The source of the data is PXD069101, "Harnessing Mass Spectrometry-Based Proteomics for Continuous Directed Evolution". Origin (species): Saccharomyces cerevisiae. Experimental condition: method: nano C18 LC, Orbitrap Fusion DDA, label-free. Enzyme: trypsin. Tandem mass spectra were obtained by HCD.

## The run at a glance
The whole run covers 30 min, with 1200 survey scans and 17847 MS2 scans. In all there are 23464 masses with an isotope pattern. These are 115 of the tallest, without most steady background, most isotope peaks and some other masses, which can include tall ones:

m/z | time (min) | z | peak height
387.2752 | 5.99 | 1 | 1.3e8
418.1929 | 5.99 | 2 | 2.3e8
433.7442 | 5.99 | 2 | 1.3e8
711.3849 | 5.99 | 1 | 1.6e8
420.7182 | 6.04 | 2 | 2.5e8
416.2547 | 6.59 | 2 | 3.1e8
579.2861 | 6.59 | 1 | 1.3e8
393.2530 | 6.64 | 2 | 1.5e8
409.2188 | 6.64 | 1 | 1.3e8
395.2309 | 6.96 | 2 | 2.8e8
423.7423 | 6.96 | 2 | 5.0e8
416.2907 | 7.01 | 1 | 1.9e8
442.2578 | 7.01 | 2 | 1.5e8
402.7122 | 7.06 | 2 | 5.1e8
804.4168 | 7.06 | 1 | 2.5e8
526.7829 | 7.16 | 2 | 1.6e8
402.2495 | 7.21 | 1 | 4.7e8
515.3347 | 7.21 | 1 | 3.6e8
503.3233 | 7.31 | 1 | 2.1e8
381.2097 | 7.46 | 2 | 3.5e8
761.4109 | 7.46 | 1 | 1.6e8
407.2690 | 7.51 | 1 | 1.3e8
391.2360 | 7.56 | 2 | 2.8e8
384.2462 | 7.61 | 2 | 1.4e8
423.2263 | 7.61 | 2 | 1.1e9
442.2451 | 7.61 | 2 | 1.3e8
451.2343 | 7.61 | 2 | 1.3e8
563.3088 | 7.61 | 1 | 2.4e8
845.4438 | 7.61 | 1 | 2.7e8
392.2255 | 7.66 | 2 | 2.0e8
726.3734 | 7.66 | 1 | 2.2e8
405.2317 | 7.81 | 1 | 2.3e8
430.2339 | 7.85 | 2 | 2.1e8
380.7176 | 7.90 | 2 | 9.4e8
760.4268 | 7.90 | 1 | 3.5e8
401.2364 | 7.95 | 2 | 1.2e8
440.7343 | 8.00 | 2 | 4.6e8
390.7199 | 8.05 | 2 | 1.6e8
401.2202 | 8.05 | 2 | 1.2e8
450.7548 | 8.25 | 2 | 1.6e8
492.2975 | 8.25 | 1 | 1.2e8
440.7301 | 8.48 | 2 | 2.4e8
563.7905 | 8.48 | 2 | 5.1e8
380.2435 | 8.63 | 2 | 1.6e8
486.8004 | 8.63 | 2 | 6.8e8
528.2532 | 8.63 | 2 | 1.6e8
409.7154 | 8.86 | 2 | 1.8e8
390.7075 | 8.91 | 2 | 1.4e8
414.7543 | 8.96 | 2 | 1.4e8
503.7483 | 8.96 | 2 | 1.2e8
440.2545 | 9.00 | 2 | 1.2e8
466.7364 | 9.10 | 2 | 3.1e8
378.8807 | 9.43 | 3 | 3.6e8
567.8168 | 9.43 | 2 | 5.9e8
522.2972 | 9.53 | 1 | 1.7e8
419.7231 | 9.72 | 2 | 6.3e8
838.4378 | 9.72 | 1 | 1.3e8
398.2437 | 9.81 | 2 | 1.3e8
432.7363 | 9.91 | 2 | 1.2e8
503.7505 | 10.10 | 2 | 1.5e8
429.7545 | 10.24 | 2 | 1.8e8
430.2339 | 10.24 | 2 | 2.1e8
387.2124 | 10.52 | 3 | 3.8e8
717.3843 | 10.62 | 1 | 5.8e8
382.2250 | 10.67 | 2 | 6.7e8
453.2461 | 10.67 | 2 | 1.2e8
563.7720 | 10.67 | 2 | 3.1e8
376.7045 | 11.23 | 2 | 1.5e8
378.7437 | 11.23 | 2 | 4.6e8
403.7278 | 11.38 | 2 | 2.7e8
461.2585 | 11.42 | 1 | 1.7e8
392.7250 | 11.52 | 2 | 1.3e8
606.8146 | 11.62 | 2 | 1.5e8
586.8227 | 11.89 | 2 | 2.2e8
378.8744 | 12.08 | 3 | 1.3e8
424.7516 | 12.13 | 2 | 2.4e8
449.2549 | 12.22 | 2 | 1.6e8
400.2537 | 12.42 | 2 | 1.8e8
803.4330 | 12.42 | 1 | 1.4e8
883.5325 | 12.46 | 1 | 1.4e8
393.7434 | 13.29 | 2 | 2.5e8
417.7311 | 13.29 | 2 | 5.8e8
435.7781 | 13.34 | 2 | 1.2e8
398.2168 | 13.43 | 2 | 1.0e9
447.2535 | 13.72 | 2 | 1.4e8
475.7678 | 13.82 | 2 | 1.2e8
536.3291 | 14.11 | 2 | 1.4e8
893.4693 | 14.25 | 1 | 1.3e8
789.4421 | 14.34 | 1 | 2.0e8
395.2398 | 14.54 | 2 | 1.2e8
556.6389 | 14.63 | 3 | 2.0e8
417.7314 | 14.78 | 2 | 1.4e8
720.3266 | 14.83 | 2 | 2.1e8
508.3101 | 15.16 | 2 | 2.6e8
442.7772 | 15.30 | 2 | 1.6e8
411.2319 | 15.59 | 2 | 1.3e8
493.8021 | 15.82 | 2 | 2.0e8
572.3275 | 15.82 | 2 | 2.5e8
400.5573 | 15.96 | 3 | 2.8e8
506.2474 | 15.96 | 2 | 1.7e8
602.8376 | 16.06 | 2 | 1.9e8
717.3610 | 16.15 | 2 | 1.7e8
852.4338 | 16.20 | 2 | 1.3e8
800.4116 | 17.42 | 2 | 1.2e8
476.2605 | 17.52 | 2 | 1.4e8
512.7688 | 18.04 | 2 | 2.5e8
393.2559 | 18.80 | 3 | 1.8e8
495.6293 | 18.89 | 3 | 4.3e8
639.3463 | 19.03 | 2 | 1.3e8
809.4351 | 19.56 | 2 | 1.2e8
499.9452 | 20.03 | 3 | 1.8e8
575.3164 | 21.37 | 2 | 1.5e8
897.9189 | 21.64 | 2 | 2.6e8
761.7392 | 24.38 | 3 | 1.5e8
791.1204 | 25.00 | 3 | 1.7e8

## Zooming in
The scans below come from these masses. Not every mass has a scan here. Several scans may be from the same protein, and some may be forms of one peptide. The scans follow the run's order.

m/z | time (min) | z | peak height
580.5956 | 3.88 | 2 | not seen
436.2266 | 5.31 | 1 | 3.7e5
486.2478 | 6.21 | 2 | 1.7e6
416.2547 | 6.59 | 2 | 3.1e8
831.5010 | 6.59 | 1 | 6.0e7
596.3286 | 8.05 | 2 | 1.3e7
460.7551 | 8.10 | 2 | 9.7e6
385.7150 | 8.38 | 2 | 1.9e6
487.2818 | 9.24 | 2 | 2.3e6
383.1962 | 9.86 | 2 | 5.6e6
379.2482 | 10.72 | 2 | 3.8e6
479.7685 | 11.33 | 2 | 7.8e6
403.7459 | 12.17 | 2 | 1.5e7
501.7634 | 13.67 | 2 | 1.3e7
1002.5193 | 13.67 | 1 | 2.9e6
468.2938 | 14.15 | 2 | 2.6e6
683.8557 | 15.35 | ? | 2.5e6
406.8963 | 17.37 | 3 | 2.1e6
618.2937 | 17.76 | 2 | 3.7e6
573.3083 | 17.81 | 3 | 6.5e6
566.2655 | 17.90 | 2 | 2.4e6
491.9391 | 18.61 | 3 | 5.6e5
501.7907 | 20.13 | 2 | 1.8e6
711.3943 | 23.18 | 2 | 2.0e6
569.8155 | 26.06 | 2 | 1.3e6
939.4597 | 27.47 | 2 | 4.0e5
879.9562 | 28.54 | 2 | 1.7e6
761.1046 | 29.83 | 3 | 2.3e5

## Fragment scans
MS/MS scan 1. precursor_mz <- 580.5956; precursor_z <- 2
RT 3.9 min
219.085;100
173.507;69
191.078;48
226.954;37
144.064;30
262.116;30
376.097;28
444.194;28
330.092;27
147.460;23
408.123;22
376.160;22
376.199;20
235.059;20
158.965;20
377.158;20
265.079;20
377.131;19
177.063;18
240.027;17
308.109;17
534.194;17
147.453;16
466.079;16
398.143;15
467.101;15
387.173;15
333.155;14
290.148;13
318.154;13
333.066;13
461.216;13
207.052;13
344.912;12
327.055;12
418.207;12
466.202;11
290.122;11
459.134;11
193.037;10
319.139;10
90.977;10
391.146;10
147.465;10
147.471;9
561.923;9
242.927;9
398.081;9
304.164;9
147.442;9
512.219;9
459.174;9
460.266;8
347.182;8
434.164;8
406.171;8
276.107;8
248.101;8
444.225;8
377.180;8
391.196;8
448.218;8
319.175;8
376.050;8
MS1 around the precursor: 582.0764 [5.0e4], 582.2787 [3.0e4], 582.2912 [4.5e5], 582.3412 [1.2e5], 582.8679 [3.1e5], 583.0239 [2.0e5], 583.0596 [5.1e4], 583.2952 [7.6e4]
Candidates: none found

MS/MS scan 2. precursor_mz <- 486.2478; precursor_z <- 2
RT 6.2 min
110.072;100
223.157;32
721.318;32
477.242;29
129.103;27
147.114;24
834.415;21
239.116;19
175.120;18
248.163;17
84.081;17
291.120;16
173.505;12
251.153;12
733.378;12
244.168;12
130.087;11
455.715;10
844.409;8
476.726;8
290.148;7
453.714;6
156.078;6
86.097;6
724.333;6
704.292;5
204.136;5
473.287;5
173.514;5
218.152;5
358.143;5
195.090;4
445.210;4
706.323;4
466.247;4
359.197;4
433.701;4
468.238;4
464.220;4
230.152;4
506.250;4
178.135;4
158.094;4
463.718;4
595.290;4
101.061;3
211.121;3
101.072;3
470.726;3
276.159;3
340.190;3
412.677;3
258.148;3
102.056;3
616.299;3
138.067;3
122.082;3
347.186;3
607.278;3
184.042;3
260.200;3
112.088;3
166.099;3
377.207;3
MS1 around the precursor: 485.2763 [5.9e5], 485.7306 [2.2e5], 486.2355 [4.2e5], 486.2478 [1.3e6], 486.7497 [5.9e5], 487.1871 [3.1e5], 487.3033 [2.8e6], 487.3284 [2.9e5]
Candidates:
1) HTVQEETK	very strong, 99%
Fragment matches:
84.081,immonium K-NH3
101.072,immonium Q
102.056,immonium E
110.072,immonium H
129.103,y1-H2O
130.087,y1-NH3
147.114,y1
211.121,a2
230.152,y2-H2O
239.116,b2
248.163,y2
359.197,y3-H2O
377.207,y3
466.247,b4
477.242,p-H2O++
506.250,y4
595.290,b5
616.299,y5-H2O
706.323,b6-H2O
724.333,b6
733.378,y6

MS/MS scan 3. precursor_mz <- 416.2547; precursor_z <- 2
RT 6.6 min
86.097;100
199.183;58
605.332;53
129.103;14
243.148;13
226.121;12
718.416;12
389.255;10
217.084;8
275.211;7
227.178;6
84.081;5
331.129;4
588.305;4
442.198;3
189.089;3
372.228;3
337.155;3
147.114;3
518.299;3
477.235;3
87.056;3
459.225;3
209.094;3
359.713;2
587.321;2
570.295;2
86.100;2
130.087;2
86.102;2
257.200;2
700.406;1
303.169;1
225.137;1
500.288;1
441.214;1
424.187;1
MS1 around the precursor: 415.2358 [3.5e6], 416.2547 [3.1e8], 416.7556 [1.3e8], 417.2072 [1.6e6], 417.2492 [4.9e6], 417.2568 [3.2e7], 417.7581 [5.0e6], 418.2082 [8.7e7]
Candidates:
1) LISENKK	very strong, 99%
Fragment matches:
84.081,immonium K-NH3
86.097,immonium L/I
87.056,immonium N
129.103,y1-H2O
130.087,y1-NH3
147.114,y1
189.089,internal SE-CO
199.183,a2
217.084,internal SE
227.178,b2
243.148,internal NK
257.200,y2-H2O
275.211,y2
303.169,y5++
331.129,internal SEN
359.713,y6++
372.228,y3-NH3
389.255,y3
459.225,internal SENK
500.288,y4-H2O
518.299,y4
587.321,y5-H2O
588.305,y5-NH3
605.332,y5
700.406,y6-H2O
718.416,y6

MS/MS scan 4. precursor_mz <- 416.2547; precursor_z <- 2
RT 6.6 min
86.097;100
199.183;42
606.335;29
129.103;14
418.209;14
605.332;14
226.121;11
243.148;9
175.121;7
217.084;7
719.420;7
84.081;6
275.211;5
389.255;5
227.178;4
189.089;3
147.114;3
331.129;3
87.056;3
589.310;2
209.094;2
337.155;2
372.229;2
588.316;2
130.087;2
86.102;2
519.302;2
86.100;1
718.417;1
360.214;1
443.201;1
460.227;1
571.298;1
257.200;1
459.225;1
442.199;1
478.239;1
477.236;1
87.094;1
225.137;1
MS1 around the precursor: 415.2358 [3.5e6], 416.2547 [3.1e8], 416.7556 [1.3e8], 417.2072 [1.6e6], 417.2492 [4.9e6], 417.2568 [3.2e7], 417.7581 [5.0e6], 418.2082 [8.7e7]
The same precursor as scan 3 and at about the same time. Shared peaks include scan 3's b2, y1, y2, y3, y5 and y6.
Candidates:
1) LISENKK	very strong, 99%
Fragment matches:
84.081,immonium K-NH3
86.097,immonium L/I
87.056,immonium N
129.103,y1-H2O
130.087,y1-NH3
147.114,y1
189.089,internal SE-CO
199.183,a2
217.084,internal SE
227.178,b2
243.148,internal NK
257.200,y2-H2O
275.211,y2
331.129,internal SEN
372.229,y3-NH3
389.255,y3
459.225,internal SENK
605.332,y5
718.417,y6

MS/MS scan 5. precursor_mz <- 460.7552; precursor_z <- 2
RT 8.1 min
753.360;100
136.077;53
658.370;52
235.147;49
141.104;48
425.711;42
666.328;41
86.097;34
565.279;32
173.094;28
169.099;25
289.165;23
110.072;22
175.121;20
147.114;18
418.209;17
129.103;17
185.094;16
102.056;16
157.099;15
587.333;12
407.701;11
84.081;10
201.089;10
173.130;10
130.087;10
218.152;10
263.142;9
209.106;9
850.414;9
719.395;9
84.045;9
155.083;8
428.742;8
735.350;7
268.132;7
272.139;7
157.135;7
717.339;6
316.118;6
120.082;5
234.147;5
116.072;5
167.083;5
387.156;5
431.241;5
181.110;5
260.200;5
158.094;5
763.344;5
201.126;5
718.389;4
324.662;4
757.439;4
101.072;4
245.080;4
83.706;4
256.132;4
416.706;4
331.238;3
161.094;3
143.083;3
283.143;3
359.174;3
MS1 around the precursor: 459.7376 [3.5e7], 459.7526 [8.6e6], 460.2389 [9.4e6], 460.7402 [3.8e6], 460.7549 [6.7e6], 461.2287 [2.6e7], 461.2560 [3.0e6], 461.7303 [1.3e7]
Candidates:
1) YVAGVQQR	very strong, 99%
Fragment matches:
84.045,immonium Q-NH3
101.072,immonium Q
136.077,immonium Y
158.094,y1-NH3
175.121,y1
235.147,a2
263.142,b2
431.241,y3
587.333,y5
658.370,y6
757.439,y7

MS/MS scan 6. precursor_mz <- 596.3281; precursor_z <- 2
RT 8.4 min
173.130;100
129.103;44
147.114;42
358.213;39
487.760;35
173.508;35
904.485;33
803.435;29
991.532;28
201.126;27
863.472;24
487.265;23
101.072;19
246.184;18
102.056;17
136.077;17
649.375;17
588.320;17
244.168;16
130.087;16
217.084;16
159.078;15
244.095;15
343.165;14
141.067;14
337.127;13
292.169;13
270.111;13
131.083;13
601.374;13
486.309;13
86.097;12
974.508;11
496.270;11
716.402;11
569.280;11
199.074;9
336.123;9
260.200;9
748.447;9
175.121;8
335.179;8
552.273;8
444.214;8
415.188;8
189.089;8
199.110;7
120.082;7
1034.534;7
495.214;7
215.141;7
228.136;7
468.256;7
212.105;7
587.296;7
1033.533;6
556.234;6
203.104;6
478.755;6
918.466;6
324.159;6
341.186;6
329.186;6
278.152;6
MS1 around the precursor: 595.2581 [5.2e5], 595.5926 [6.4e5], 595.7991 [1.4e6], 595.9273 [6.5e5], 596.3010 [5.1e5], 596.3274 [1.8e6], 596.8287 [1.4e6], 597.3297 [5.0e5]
Candidates:
1) TVQDVYKPNK	very strong, 99%
Fragment matches:
101.072,immonium Q
129.103,y1-H2O
130.087,y1-NH3
136.077,immonium Y
147.114,y1
173.130,a2
201.126,b2
212.105,internal PN
228.136,internal VQ
244.095,internal QD
292.169,internal YK
329.186,b3
341.186,y3-NH3
343.165,internal VQD
358.213,y3
444.214,b4
486.309,y4
487.265,y8-H2O++
487.760,y8-NH3++
496.270,y8++
649.375,y5
748.447,y6
863.472,y7
974.508,y8-NH3
991.532,y8

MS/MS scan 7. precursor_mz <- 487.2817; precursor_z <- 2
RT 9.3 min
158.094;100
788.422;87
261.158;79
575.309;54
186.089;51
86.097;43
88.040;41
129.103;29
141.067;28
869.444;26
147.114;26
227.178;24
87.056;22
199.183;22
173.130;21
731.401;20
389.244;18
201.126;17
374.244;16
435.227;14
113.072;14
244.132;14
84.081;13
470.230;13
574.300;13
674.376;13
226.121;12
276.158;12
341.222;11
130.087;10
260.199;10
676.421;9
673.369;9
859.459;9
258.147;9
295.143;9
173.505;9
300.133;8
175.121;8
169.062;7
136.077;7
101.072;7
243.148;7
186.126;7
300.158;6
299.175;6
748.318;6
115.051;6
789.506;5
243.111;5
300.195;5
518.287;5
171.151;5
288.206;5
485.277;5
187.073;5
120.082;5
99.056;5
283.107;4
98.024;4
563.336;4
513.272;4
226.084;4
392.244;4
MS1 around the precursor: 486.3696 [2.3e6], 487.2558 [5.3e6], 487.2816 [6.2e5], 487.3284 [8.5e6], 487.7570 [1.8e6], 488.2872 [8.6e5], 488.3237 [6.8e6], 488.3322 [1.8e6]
Candidates:
1) SLVVGANGAGK with an M+1 precursor	weak, 60%
Fragment matches:
84.081,immonium K-NH3
86.097,immonium L/I
87.056,immonium N
129.103,y1-H2O
130.087,y1-NH3
147.114,y1
173.130,a2
186.126,y2-H2O
201.126,b2
258.147,y3-NH3
300.195,b3
574.300,y7
575.309,y7 isotope
673.369,y8
674.376,y8 isotope

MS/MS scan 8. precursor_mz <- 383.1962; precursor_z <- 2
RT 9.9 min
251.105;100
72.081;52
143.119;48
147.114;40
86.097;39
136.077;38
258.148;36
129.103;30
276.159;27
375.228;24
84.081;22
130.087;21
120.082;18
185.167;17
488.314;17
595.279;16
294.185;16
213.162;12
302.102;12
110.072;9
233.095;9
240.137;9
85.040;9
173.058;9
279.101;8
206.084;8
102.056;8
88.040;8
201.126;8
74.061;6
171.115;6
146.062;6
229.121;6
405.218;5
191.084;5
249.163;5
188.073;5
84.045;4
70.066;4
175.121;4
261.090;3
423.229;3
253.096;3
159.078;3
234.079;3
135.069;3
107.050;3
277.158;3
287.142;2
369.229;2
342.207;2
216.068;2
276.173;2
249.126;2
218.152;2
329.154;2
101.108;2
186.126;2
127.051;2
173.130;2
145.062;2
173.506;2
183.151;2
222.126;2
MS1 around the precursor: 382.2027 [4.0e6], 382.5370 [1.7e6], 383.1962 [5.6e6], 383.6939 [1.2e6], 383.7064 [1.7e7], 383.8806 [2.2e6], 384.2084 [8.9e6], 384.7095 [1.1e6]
Candidates:
1) AVGDEFK	strong, 95%
Fragment matches:
72.081,immonium V
84.045,immonium E-H2O
84.081,immonium K-NH3
88.040,immonium D
101.108,immonium K
102.056,immonium E
120.082,immonium F
129.103,y1-H2O
130.087,y1-NH3
143.119,a2
147.114,y1
171.115,b2
276.173,y2-H2O
277.158,y2-NH3
294.185,y2
302.102,internal GDE
405.218,y3-H2O
423.229,y3
595.279,y5

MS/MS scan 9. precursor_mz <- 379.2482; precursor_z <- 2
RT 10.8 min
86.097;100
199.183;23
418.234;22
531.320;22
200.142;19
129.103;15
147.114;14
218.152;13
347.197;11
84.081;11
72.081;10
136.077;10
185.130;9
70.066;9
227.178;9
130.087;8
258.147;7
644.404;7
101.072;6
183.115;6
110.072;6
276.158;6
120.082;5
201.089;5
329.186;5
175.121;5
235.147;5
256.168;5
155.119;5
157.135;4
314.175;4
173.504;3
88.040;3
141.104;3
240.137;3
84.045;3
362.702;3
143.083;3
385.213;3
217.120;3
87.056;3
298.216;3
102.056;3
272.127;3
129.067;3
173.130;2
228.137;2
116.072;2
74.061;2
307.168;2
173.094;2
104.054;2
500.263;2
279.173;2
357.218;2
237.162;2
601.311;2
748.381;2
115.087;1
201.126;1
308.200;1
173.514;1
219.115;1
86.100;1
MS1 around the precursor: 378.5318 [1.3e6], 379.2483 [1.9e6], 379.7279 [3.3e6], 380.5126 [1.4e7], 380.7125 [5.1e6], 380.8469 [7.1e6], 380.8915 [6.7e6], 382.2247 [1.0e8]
Candidates:
1) ILIAAEK	very strong, 99%
Fragment matches:
84.045,immonium E-H2O
84.081,immonium K-NH3
86.097,immonium L/I
102.056,immonium E
115.087,internal AA-CO
129.103,y1-H2O
130.087,y1-NH3
143.083,internal AA
147.114,y1
157.135,internal IA-CO
173.094,internal AE-CO
185.130,internal IA
199.183,a2
201.089,internal AE
227.178,b2
256.168,internal IAA
258.147,y2-H2O
272.127,internal AAE
276.158,y2
298.216,internal LIA
329.186,y3-H2O
347.197,y3
385.213,internal IAAE
418.234,y4
531.320,y5
644.404,y6

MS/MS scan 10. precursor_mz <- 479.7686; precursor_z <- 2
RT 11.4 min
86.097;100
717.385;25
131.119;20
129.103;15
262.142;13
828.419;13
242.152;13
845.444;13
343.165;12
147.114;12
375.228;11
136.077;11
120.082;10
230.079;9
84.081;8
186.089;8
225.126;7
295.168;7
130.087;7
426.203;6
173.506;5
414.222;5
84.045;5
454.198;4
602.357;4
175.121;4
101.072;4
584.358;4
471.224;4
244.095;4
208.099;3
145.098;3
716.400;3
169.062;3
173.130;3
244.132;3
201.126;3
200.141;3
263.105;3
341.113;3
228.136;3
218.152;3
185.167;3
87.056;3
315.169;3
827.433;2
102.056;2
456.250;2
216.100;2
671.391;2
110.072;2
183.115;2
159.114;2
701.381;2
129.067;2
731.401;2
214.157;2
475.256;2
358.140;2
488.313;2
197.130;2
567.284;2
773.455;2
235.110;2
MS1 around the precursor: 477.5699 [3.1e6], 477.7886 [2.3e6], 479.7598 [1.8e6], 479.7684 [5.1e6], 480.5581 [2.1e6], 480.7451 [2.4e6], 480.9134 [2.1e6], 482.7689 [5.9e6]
Candidates:
1) LQDNIIDK	very strong, 99%
Fragment matches:
84.045,immonium Q-NH3
84.081,immonium K-NH3
86.097,immonium L/I
87.056,immonium N
101.072,immonium Q
129.103,y1-H2O
130.087,y1-NH3
147.114,y1
200.141,internal NI-CO
214.157,a2
216.100,internal QD-CO
225.126,b2-NH3
228.136,internal NI
230.079,internal DN
242.152,b2
244.095,internal QD
244.132,y2-H2O
262.142,y2
343.165,internal DNI
358.140,internal QDN
375.228,y3
414.222,y7-H2O++
454.198,b4-NH3
456.250,internal DNII
471.224,b4
488.313,y4
567.284,b5-NH3
602.357,y5
717.385,y6
827.433,y7-H2O
828.419,y7-NH3
845.444,y7

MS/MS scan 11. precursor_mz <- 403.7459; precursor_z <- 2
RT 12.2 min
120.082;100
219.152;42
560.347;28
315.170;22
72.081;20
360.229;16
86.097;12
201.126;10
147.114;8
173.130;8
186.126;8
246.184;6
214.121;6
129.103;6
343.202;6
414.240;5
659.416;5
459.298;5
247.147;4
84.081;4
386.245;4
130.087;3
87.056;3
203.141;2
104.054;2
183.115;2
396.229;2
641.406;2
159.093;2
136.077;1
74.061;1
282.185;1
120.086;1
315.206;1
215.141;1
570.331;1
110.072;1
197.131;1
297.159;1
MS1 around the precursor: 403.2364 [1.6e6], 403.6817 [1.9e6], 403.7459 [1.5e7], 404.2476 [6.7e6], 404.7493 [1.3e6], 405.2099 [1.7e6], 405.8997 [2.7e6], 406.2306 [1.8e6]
Candidates:
1) FVTVNVK	very strong, 99%
Fragment matches:
72.081,immonium V
74.061,immonium T
84.081,immonium K-NH3
87.056,immonium N
120.082,immonium F
129.103,y1-H2O
130.087,y1-NH3
147.114,y1
173.130,internal VT-CO
183.115,internal VT-H2O
186.126,internal VN-CO
201.126,internal VT
214.121,internal VN
219.152,a2
246.184,y2
247.147,b2
297.159,internal TVN-H2O
315.170,internal TVN
343.202,y3-NH3
360.229,y3
414.240,internal VTVN
459.298,y4
560.347,y5
641.406,y6-H2O
659.416,y6

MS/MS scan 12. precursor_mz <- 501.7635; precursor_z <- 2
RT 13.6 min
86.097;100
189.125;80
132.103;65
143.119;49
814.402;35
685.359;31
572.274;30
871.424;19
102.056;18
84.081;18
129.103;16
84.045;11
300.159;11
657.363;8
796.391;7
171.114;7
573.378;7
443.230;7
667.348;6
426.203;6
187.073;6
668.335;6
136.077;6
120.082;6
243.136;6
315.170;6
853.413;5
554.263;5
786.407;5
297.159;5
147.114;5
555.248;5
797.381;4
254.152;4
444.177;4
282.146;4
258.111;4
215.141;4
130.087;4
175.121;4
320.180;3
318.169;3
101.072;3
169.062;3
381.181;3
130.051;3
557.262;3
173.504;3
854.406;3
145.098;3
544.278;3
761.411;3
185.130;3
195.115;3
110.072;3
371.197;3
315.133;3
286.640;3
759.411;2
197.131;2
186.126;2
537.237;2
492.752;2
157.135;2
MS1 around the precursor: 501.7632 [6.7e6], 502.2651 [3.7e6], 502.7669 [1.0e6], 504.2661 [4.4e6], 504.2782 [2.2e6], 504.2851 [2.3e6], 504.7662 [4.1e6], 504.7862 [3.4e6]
Candidates:
1) KGEQELEGL	very strong, 99%
Fragment matches:
84.045,immonium E-H2O
84.081,immonium K-NH3
86.097,immonium L/I
101.072,immonium Q
102.056,immonium E
132.103,y1
169.062,internal GE-H2O
171.114,y2-H2O
186.126,b2
187.073,internal GE
189.125,y2
215.141,internal EL-CO
243.136,internal EL
258.111,internal EQ
286.640,b5++
297.159,b3-H2O
300.159,y3-H2O
315.133,internal GEQ
315.170,b3
318.169,y3
371.197,internal QEL
426.203,b4-NH3
443.230,b4
444.177,internal GEQE
544.278,a5
554.263,b5-H2O
555.248,b5-NH3
572.274,b5
657.363,a6
667.348,b6-H2O
668.335,b6-NH3
685.359,b6
786.407,a7
796.391,b7-H2O
797.381,b7-NH3
814.402,b7
853.413,b8-H2O
854.406,b8-NH3
871.424,b8

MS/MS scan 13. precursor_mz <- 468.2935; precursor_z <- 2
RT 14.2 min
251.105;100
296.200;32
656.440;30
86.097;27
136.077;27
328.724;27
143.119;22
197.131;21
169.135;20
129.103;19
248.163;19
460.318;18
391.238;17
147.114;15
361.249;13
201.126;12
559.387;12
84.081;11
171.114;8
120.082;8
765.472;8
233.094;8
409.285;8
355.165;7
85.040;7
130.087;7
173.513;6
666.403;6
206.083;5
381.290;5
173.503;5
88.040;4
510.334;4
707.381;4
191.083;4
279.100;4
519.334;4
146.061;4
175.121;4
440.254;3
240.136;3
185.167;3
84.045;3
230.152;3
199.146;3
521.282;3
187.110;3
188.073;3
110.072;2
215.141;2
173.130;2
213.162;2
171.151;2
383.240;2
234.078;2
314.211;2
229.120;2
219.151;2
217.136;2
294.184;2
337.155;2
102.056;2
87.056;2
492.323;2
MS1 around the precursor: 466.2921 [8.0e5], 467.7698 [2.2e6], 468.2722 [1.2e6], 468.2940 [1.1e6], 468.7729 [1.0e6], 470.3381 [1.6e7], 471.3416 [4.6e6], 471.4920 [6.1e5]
Candidates:
1) AVVFKPFK	very strong, 99%
Fragment matches:
84.081,immonium K-NH3
120.082,immonium F
129.103,y1-H2O
130.087,y1-NH3
143.119,a2
147.114,y1
171.114,b2
294.184,y2
383.240,y6++
391.238,y3
519.334,y4
666.403,y5
765.472,y6
Probably mixed in: DYPVVITK/2 at m/z 467.77, with y2 248.163, b2 279.100, y3 361.249, y4 460.318, y5 559.387, y6 656.440

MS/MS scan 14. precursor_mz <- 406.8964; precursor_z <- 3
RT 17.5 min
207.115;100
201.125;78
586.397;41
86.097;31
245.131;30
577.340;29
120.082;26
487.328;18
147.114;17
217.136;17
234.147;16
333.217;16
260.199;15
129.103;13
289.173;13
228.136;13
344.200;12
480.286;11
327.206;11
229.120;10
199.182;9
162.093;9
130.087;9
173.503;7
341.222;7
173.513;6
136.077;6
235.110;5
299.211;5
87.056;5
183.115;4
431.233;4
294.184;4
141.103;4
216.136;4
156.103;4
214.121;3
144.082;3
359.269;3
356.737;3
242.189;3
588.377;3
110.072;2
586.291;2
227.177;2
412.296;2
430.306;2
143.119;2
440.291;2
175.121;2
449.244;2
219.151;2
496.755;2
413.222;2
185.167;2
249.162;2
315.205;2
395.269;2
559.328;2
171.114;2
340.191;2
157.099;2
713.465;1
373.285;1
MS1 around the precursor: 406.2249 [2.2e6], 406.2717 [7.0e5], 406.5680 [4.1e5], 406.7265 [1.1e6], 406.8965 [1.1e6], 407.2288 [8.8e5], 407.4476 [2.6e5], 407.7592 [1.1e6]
Candidates:
1) ILGNFNHYLK	strong, 90%
Fragment matches:
86.097,immonium L/I
87.056,immonium N
110.072,immonium H
120.082,immonium F
129.103,y1-H2O
130.087,y1-NH3
136.077,immonium Y
147.114,y1
199.182,a2
227.177,b2
242.189,y2-H2O
260.199,y2
496.755,y8++

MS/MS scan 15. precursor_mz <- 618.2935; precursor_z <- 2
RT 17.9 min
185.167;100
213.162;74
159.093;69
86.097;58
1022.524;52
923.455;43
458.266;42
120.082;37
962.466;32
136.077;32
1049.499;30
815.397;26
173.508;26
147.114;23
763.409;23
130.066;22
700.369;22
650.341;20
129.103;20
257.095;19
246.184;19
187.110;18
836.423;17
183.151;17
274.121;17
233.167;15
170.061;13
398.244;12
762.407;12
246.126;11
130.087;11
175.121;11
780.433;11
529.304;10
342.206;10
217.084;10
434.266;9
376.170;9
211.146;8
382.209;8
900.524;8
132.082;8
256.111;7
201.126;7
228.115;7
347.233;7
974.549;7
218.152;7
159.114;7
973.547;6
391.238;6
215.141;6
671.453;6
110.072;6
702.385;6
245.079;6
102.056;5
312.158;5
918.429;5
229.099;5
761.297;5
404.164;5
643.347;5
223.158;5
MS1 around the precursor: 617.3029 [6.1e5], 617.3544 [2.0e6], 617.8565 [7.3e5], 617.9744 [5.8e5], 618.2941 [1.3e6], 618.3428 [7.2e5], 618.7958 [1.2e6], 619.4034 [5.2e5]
Candidates:
1) WSFDGNAPDVK	very strong, 99%
Fragment matches:
120.082,immonium F
129.103,y1-H2O
130.087,y1-NH3
147.114,y1
159.093,immonium W
246.126,a2
246.184,y2
256.111,b2-H2O
274.121,b2
312.158,internal PDV
458.266,y4
529.304,y5
643.347,y6
700.369,y7
761.297,b7-NH3
815.397,y8
962.466,y9
1049.499,y10

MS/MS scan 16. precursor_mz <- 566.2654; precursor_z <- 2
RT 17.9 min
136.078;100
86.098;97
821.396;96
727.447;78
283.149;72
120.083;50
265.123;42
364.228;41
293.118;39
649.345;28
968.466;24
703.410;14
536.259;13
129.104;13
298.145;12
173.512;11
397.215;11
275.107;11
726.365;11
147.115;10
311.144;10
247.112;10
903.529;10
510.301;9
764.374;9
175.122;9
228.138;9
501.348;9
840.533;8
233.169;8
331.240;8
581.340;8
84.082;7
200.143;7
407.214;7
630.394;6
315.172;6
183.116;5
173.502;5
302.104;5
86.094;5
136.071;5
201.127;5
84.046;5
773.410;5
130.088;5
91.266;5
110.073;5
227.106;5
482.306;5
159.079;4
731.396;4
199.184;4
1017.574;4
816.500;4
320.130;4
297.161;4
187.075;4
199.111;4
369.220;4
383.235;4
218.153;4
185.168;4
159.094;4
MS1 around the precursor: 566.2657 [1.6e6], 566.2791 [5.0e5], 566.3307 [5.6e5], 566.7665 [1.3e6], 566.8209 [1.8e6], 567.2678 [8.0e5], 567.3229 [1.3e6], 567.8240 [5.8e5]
Candidates:
1) YFGDIEMTR	very strong, 99%
Fragment matches:
84.046,immonium E-H2O
86.098,immonium L/I
120.083,immonium F
136.078,immonium Y
175.122,y1
283.149,a2
311.144,b2
320.130,internal FGD
407.214,y3
536.259,y4
649.345,y5
764.374,y6
821.396,y7
968.466,y8

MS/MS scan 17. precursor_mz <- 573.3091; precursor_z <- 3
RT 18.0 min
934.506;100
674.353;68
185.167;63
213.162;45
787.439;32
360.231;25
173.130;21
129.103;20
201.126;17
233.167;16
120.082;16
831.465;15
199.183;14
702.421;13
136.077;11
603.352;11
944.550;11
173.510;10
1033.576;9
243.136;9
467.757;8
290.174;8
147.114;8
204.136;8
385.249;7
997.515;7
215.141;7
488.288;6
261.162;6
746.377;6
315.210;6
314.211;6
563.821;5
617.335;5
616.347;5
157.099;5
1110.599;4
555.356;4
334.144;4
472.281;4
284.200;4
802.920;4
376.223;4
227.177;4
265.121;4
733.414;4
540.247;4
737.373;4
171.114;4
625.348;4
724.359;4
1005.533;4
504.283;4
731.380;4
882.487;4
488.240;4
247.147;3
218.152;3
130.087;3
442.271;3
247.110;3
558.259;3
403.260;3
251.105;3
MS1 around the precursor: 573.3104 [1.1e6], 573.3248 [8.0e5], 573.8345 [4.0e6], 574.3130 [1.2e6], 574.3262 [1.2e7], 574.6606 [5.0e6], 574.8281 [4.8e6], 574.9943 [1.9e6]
Candidates:
1) LLENDKAPLDYDLAK	very strong, 99%
Fragment matches:
129.103,y1-H2O
130.087,y1-NH3
136.077,immonium Y
147.114,y1
199.183,a2
201.126,y2-NH3
218.152,y2
227.177,b2
314.211,y3-NH3
467.757,y8++
724.359,y6
737.373,y13-H2O++
746.377,y13++
802.920,y14++
1005.533,y9
Probably mixed in: IVFLGEQGVGK/2 at m/z 573.84, with y2 204.136, b2 213.162, b3 360.231, y5 488.288, y6 617.335, y7 674.353, b7 787.439, y9 934.506, y10 1033.576

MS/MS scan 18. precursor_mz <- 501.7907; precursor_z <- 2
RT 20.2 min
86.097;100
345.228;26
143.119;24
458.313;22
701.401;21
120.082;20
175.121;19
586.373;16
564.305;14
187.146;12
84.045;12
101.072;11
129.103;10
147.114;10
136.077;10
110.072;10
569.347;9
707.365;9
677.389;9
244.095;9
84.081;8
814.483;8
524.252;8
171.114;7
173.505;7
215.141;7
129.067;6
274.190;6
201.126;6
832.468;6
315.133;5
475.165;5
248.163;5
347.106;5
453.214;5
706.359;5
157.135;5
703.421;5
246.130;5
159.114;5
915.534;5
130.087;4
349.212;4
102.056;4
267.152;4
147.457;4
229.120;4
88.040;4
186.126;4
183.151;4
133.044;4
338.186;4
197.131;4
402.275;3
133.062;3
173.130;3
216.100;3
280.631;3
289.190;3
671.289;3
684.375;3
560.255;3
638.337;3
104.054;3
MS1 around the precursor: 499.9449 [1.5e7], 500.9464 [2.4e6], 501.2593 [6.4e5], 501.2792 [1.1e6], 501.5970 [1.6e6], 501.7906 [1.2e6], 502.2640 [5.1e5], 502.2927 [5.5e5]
Candidates:
1) GIEGMILAAK	very strong, 99%
Fragment matches:
84.045,immonium E-H2O
84.081,immonium K-NH3
86.097,immonium L/I
102.056,immonium E
104.054,immonium M
129.103,y1-H2O
130.087,y1-NH3
143.119,a2
147.114,y1
171.114,b2
201.126,y2-NH3
289.190,y3
402.275,y4
703.421,y7
832.468,y8

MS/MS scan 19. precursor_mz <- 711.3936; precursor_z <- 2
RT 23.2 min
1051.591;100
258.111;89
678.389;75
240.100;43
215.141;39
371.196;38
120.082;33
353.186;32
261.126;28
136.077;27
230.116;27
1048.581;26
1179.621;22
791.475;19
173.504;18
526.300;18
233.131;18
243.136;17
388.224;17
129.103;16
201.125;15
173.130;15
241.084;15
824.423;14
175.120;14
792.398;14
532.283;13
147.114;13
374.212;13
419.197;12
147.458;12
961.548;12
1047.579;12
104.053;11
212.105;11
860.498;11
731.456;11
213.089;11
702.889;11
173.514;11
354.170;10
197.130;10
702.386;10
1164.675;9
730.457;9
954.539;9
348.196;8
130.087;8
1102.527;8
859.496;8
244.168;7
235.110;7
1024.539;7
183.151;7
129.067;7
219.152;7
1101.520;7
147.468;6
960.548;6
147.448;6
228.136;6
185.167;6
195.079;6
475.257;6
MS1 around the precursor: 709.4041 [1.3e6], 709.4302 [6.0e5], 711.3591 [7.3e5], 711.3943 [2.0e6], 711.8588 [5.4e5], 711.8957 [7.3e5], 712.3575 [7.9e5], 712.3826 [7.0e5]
Candidates:
1) QEIPYLPSAYIK	very strong, 99%
Fragment matches:
129.103,y1-H2O
130.087,y1-NH3
136.077,immonium Y
147.114,y1
215.141,internal EI-CO
230.116,a2
233.131,internal PY-CO
235.110,internal AY
240.100,b2-H2O
241.084,b2-NH3
243.136,internal EI
258.111,b2
261.126,internal PY
348.196,internal AYI
353.186,b3-H2O
354.170,b3-NH3
371.196,b3
374.212,internal IPY
419.197,internal PSAY
526.300,y9++
532.283,internal PSAYI
678.389,y6
702.386,p-H2O++
702.889,p-H2O++ isotope
791.475,y7
824.423,b7-NH3
954.539,y8
1051.591,y9
1164.675,y10

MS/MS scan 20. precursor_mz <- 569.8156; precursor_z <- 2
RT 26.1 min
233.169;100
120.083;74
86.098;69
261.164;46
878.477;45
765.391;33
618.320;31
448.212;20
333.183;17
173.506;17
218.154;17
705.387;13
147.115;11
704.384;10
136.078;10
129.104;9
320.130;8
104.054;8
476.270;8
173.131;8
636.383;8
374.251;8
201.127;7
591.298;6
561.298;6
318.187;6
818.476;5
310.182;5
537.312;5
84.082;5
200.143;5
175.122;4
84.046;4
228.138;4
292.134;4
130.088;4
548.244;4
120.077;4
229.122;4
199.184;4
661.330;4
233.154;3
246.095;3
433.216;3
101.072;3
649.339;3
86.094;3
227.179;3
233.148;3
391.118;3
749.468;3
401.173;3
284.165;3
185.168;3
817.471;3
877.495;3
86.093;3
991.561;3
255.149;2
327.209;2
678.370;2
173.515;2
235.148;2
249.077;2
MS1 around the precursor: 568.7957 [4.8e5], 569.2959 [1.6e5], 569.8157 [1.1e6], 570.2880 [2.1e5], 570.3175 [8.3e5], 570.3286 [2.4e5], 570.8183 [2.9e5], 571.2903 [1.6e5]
Candidates: not identified

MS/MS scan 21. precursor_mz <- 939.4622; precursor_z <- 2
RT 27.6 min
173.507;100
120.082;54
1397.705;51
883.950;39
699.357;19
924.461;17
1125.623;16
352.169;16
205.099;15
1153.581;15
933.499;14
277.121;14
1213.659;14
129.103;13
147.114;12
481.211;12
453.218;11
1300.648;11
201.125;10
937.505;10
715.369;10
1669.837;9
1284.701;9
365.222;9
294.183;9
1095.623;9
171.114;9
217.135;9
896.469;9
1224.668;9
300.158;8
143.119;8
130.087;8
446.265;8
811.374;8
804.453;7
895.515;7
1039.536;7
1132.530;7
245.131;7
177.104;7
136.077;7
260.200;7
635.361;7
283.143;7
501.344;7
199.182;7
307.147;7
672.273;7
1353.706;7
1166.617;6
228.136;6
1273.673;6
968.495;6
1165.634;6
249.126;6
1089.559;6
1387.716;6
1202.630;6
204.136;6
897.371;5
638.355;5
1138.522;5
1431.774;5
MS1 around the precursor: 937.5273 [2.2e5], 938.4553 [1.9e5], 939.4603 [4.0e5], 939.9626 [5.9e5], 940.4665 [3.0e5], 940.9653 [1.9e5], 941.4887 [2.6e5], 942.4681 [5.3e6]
Candidates:
1) FGFEPFGYESTDQILK	very strong, 99%
Fragment matches:
120.082,immonium F
129.103,y1-H2O
130.087,y1-NH3
136.077,immonium Y
147.114,y1
177.104,a2
205.099,b2
260.200,y2
352.169,b3
453.218,a4
481.211,b4
501.344,y4
699.357,y12++
804.453,y7
933.499,y8
1153.581,y10
1300.648,y11
1397.705,y12

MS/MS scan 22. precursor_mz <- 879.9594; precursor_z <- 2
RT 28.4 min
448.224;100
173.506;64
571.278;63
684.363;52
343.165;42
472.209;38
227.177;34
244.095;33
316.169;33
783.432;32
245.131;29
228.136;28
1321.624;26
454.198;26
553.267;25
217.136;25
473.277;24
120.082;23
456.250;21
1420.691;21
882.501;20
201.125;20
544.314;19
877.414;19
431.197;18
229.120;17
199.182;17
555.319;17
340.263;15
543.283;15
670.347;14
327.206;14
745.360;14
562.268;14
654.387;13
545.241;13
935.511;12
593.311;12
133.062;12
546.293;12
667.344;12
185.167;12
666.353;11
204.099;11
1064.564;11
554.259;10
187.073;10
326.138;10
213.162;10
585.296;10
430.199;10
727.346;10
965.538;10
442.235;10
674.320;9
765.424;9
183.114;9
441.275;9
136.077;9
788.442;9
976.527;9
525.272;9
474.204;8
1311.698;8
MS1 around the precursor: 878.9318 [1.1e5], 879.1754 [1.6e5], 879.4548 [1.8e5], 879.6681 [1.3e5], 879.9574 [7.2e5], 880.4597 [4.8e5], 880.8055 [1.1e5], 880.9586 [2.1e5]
Candidates:
1) EVDQVIVVTVDNPFAN	very strong, 99%
Fragment matches:
120.082,immonium F
133.062,y1
185.167,internal VI-CO
187.073,y2-NH3
201.125,a2
204.099,y2
213.162,internal VI
217.136,internal PF-CO
228.136,internal QV
229.120,b2
244.095,internal DQ
245.131,internal PF
316.169,internal PFA
326.138,b3-H2O
343.165,internal VDQ
430.199,internal TVDN
431.197,y4-NH3
442.235,internal VDQV
448.224,y4
454.198,b4-H2O
456.250,internal DQVI
472.209,b4
474.204,internal DNPF
543.283,a5
545.241,y5-NH3
553.267,b5-H2O
562.268,y5
571.278,b5
666.353,b6-H2O
684.363,b6
765.424,b7-H2O
783.432,b7
877.414,y8
882.501,b8
965.538,b9-H2O
1311.698,b12

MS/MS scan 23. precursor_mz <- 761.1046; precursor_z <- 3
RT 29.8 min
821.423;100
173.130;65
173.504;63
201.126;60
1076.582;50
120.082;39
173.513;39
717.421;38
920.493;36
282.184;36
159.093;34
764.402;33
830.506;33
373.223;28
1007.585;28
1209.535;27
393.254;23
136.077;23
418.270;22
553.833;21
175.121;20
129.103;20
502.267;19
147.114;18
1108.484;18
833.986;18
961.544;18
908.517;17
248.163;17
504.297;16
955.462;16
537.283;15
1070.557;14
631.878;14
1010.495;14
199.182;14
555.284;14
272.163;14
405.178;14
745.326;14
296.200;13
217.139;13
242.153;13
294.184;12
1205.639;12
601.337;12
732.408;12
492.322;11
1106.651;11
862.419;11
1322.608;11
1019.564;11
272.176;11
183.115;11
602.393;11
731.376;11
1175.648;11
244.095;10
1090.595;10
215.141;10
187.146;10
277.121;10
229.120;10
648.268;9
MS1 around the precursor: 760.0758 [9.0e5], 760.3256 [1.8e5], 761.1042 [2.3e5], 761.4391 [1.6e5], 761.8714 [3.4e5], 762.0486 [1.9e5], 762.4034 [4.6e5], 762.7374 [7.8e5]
Candidates:
1) VTVVDTPPVVVVGVVGYVETPR	very strong, 99%
Fragment matches:
136.077,immonium Y
173.130,a2
175.121,y1
183.115,b2-H2O
201.126,b2
229.120,internal VE
272.176,y2
282.184,b3-H2O
294.184,internal PPV
296.200,internal PVV
373.223,y3
393.254,internal PPVV
492.322,internal PPVVV
502.267,y4
601.337,y5
764.402,y6
821.423,y7
833.986,y16++
908.517,b9
920.493,y8
1007.585,b10
1019.564,y9
1076.582,y10
1106.651,b11
1175.648,y11

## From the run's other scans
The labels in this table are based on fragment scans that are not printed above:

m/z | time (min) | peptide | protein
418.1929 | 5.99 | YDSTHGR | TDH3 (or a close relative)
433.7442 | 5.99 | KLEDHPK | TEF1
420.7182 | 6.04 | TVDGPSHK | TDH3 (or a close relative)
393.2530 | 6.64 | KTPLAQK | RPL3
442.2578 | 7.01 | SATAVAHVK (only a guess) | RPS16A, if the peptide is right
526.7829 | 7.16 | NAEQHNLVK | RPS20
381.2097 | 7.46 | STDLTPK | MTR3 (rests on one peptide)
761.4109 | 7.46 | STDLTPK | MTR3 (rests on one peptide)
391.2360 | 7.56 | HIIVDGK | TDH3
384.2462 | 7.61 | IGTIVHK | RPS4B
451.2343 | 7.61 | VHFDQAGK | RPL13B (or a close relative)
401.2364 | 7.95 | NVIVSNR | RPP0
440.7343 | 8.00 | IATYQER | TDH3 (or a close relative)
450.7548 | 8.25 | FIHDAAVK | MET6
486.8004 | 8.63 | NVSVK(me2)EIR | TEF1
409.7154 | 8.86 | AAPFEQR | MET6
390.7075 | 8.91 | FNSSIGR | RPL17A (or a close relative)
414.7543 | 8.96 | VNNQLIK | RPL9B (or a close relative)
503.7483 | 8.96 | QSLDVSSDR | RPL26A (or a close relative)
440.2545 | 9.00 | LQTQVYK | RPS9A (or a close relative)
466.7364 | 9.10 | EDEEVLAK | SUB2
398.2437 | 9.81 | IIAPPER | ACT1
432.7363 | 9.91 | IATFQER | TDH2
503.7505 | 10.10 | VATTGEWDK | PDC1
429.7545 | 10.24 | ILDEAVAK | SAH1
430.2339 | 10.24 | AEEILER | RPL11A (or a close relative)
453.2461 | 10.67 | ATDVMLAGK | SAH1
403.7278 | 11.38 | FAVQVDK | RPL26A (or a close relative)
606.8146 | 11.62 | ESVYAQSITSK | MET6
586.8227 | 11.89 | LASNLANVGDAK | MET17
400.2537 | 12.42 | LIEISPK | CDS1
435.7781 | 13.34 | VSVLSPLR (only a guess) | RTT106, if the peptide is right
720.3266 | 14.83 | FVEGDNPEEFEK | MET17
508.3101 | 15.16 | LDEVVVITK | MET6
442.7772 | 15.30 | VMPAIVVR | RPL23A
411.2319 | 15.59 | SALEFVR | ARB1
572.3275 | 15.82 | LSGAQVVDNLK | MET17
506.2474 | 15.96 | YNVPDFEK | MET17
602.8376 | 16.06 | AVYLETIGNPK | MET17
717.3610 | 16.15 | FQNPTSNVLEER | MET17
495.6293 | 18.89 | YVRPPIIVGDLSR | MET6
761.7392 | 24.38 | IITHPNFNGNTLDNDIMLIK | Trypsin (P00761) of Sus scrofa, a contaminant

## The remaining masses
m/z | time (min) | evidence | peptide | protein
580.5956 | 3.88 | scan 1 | unknown | -
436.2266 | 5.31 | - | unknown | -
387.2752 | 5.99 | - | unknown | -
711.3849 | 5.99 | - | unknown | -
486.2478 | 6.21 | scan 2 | HTVQEETK | SSE2
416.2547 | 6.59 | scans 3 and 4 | LISENKK | AHP1
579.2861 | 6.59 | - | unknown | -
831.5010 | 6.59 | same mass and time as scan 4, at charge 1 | LISENKK | AHP1
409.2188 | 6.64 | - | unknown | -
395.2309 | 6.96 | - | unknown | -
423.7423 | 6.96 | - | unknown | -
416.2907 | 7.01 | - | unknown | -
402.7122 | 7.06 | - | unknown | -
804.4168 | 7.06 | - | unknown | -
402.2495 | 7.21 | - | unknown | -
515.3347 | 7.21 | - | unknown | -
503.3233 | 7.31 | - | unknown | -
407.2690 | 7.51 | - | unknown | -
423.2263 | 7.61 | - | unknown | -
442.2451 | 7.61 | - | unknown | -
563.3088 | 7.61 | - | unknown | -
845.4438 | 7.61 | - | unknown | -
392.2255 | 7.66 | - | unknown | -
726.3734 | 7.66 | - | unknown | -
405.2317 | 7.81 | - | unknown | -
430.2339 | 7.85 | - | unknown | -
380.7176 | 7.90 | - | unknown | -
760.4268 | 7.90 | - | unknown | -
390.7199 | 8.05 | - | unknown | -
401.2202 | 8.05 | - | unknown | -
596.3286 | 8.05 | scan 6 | TVQDVYKPNK | MET3
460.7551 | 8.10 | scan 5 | YVAGVQQR | PRE6
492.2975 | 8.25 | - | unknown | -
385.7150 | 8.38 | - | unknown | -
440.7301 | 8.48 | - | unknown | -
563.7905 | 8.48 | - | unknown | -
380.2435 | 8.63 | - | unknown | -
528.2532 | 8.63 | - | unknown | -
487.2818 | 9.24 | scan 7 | SLVVGANGAGK with an M+1 precursor (uncertain) | CAF16, if the peptide is right
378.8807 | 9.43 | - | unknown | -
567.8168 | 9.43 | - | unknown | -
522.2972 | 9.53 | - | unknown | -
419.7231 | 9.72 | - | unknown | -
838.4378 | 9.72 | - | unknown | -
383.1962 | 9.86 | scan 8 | AVGDEFK | RPS6A
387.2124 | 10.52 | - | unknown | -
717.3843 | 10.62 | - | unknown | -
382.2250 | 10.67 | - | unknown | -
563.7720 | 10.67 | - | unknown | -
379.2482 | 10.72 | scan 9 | ILIAAEK | SSE2
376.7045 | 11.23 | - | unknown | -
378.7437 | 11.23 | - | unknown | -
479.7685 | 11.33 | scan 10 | LQDNIIDK | LSM4
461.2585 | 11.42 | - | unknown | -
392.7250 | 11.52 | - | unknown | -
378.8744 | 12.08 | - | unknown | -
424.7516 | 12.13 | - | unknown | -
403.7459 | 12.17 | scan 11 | FVTVNVK | ARG7
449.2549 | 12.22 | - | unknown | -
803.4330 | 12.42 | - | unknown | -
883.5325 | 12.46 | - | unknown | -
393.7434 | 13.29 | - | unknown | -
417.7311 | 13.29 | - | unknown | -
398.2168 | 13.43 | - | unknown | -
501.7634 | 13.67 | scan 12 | KGEQELEGL | RPS6A
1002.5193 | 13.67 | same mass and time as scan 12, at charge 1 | KGEQELEGL | RPS6A
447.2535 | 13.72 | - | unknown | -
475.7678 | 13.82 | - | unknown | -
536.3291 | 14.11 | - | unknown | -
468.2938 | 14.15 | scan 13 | AVVFKPFK | RPB7
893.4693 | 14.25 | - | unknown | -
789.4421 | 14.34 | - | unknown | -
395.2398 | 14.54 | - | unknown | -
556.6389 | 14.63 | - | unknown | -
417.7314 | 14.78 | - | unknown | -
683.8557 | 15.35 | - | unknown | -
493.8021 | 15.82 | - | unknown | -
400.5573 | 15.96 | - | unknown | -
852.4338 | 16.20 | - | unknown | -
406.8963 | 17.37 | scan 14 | ILGNFNHYLK | GLT1
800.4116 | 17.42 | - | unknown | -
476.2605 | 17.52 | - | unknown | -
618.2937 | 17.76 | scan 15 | WSFDGNAPDVK | ERG9
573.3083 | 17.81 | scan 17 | LLENDKAPLDYDLAK | GSH1
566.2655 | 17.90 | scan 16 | YFGDIEMTR | DBP5
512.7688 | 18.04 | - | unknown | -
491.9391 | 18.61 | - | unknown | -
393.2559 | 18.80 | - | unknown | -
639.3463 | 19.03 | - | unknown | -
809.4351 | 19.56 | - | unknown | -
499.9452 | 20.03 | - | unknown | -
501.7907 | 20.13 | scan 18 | GIEGMILAAK | URA8
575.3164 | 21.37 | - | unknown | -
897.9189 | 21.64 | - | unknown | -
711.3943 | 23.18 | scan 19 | QEIPYLPSAYIK | NPT1
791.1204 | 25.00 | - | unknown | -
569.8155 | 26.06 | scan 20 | unknown | -
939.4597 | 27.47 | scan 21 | FGFEPFGYESTDQILK | NNR1
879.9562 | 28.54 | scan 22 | EVDQVIVVTVDNPFAN | AHP1
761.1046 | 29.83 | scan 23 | VTVVDTPPVVVVGVVGYVETPR | RPL3

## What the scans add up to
- Scans 2 and 9: 2 peptides of Heat shock protein homolog SSE2 (SSE2, P32590). These scans cover residues 128-135 and 267-273 of its 693 residues.
- Scans 3, 4 and 22: 2 peptides of Peroxiredoxin AHP1 (AHP1, P38013). These scans cover residues 42-48 and 82-97 of its 176 residues.
- Scans 8 and 12: 2 peptides of Small ribosomal subunit protein eS6A (RPS6A, P0CX37). These scans cover residues 40-46 and 116-124 of its 236 residues.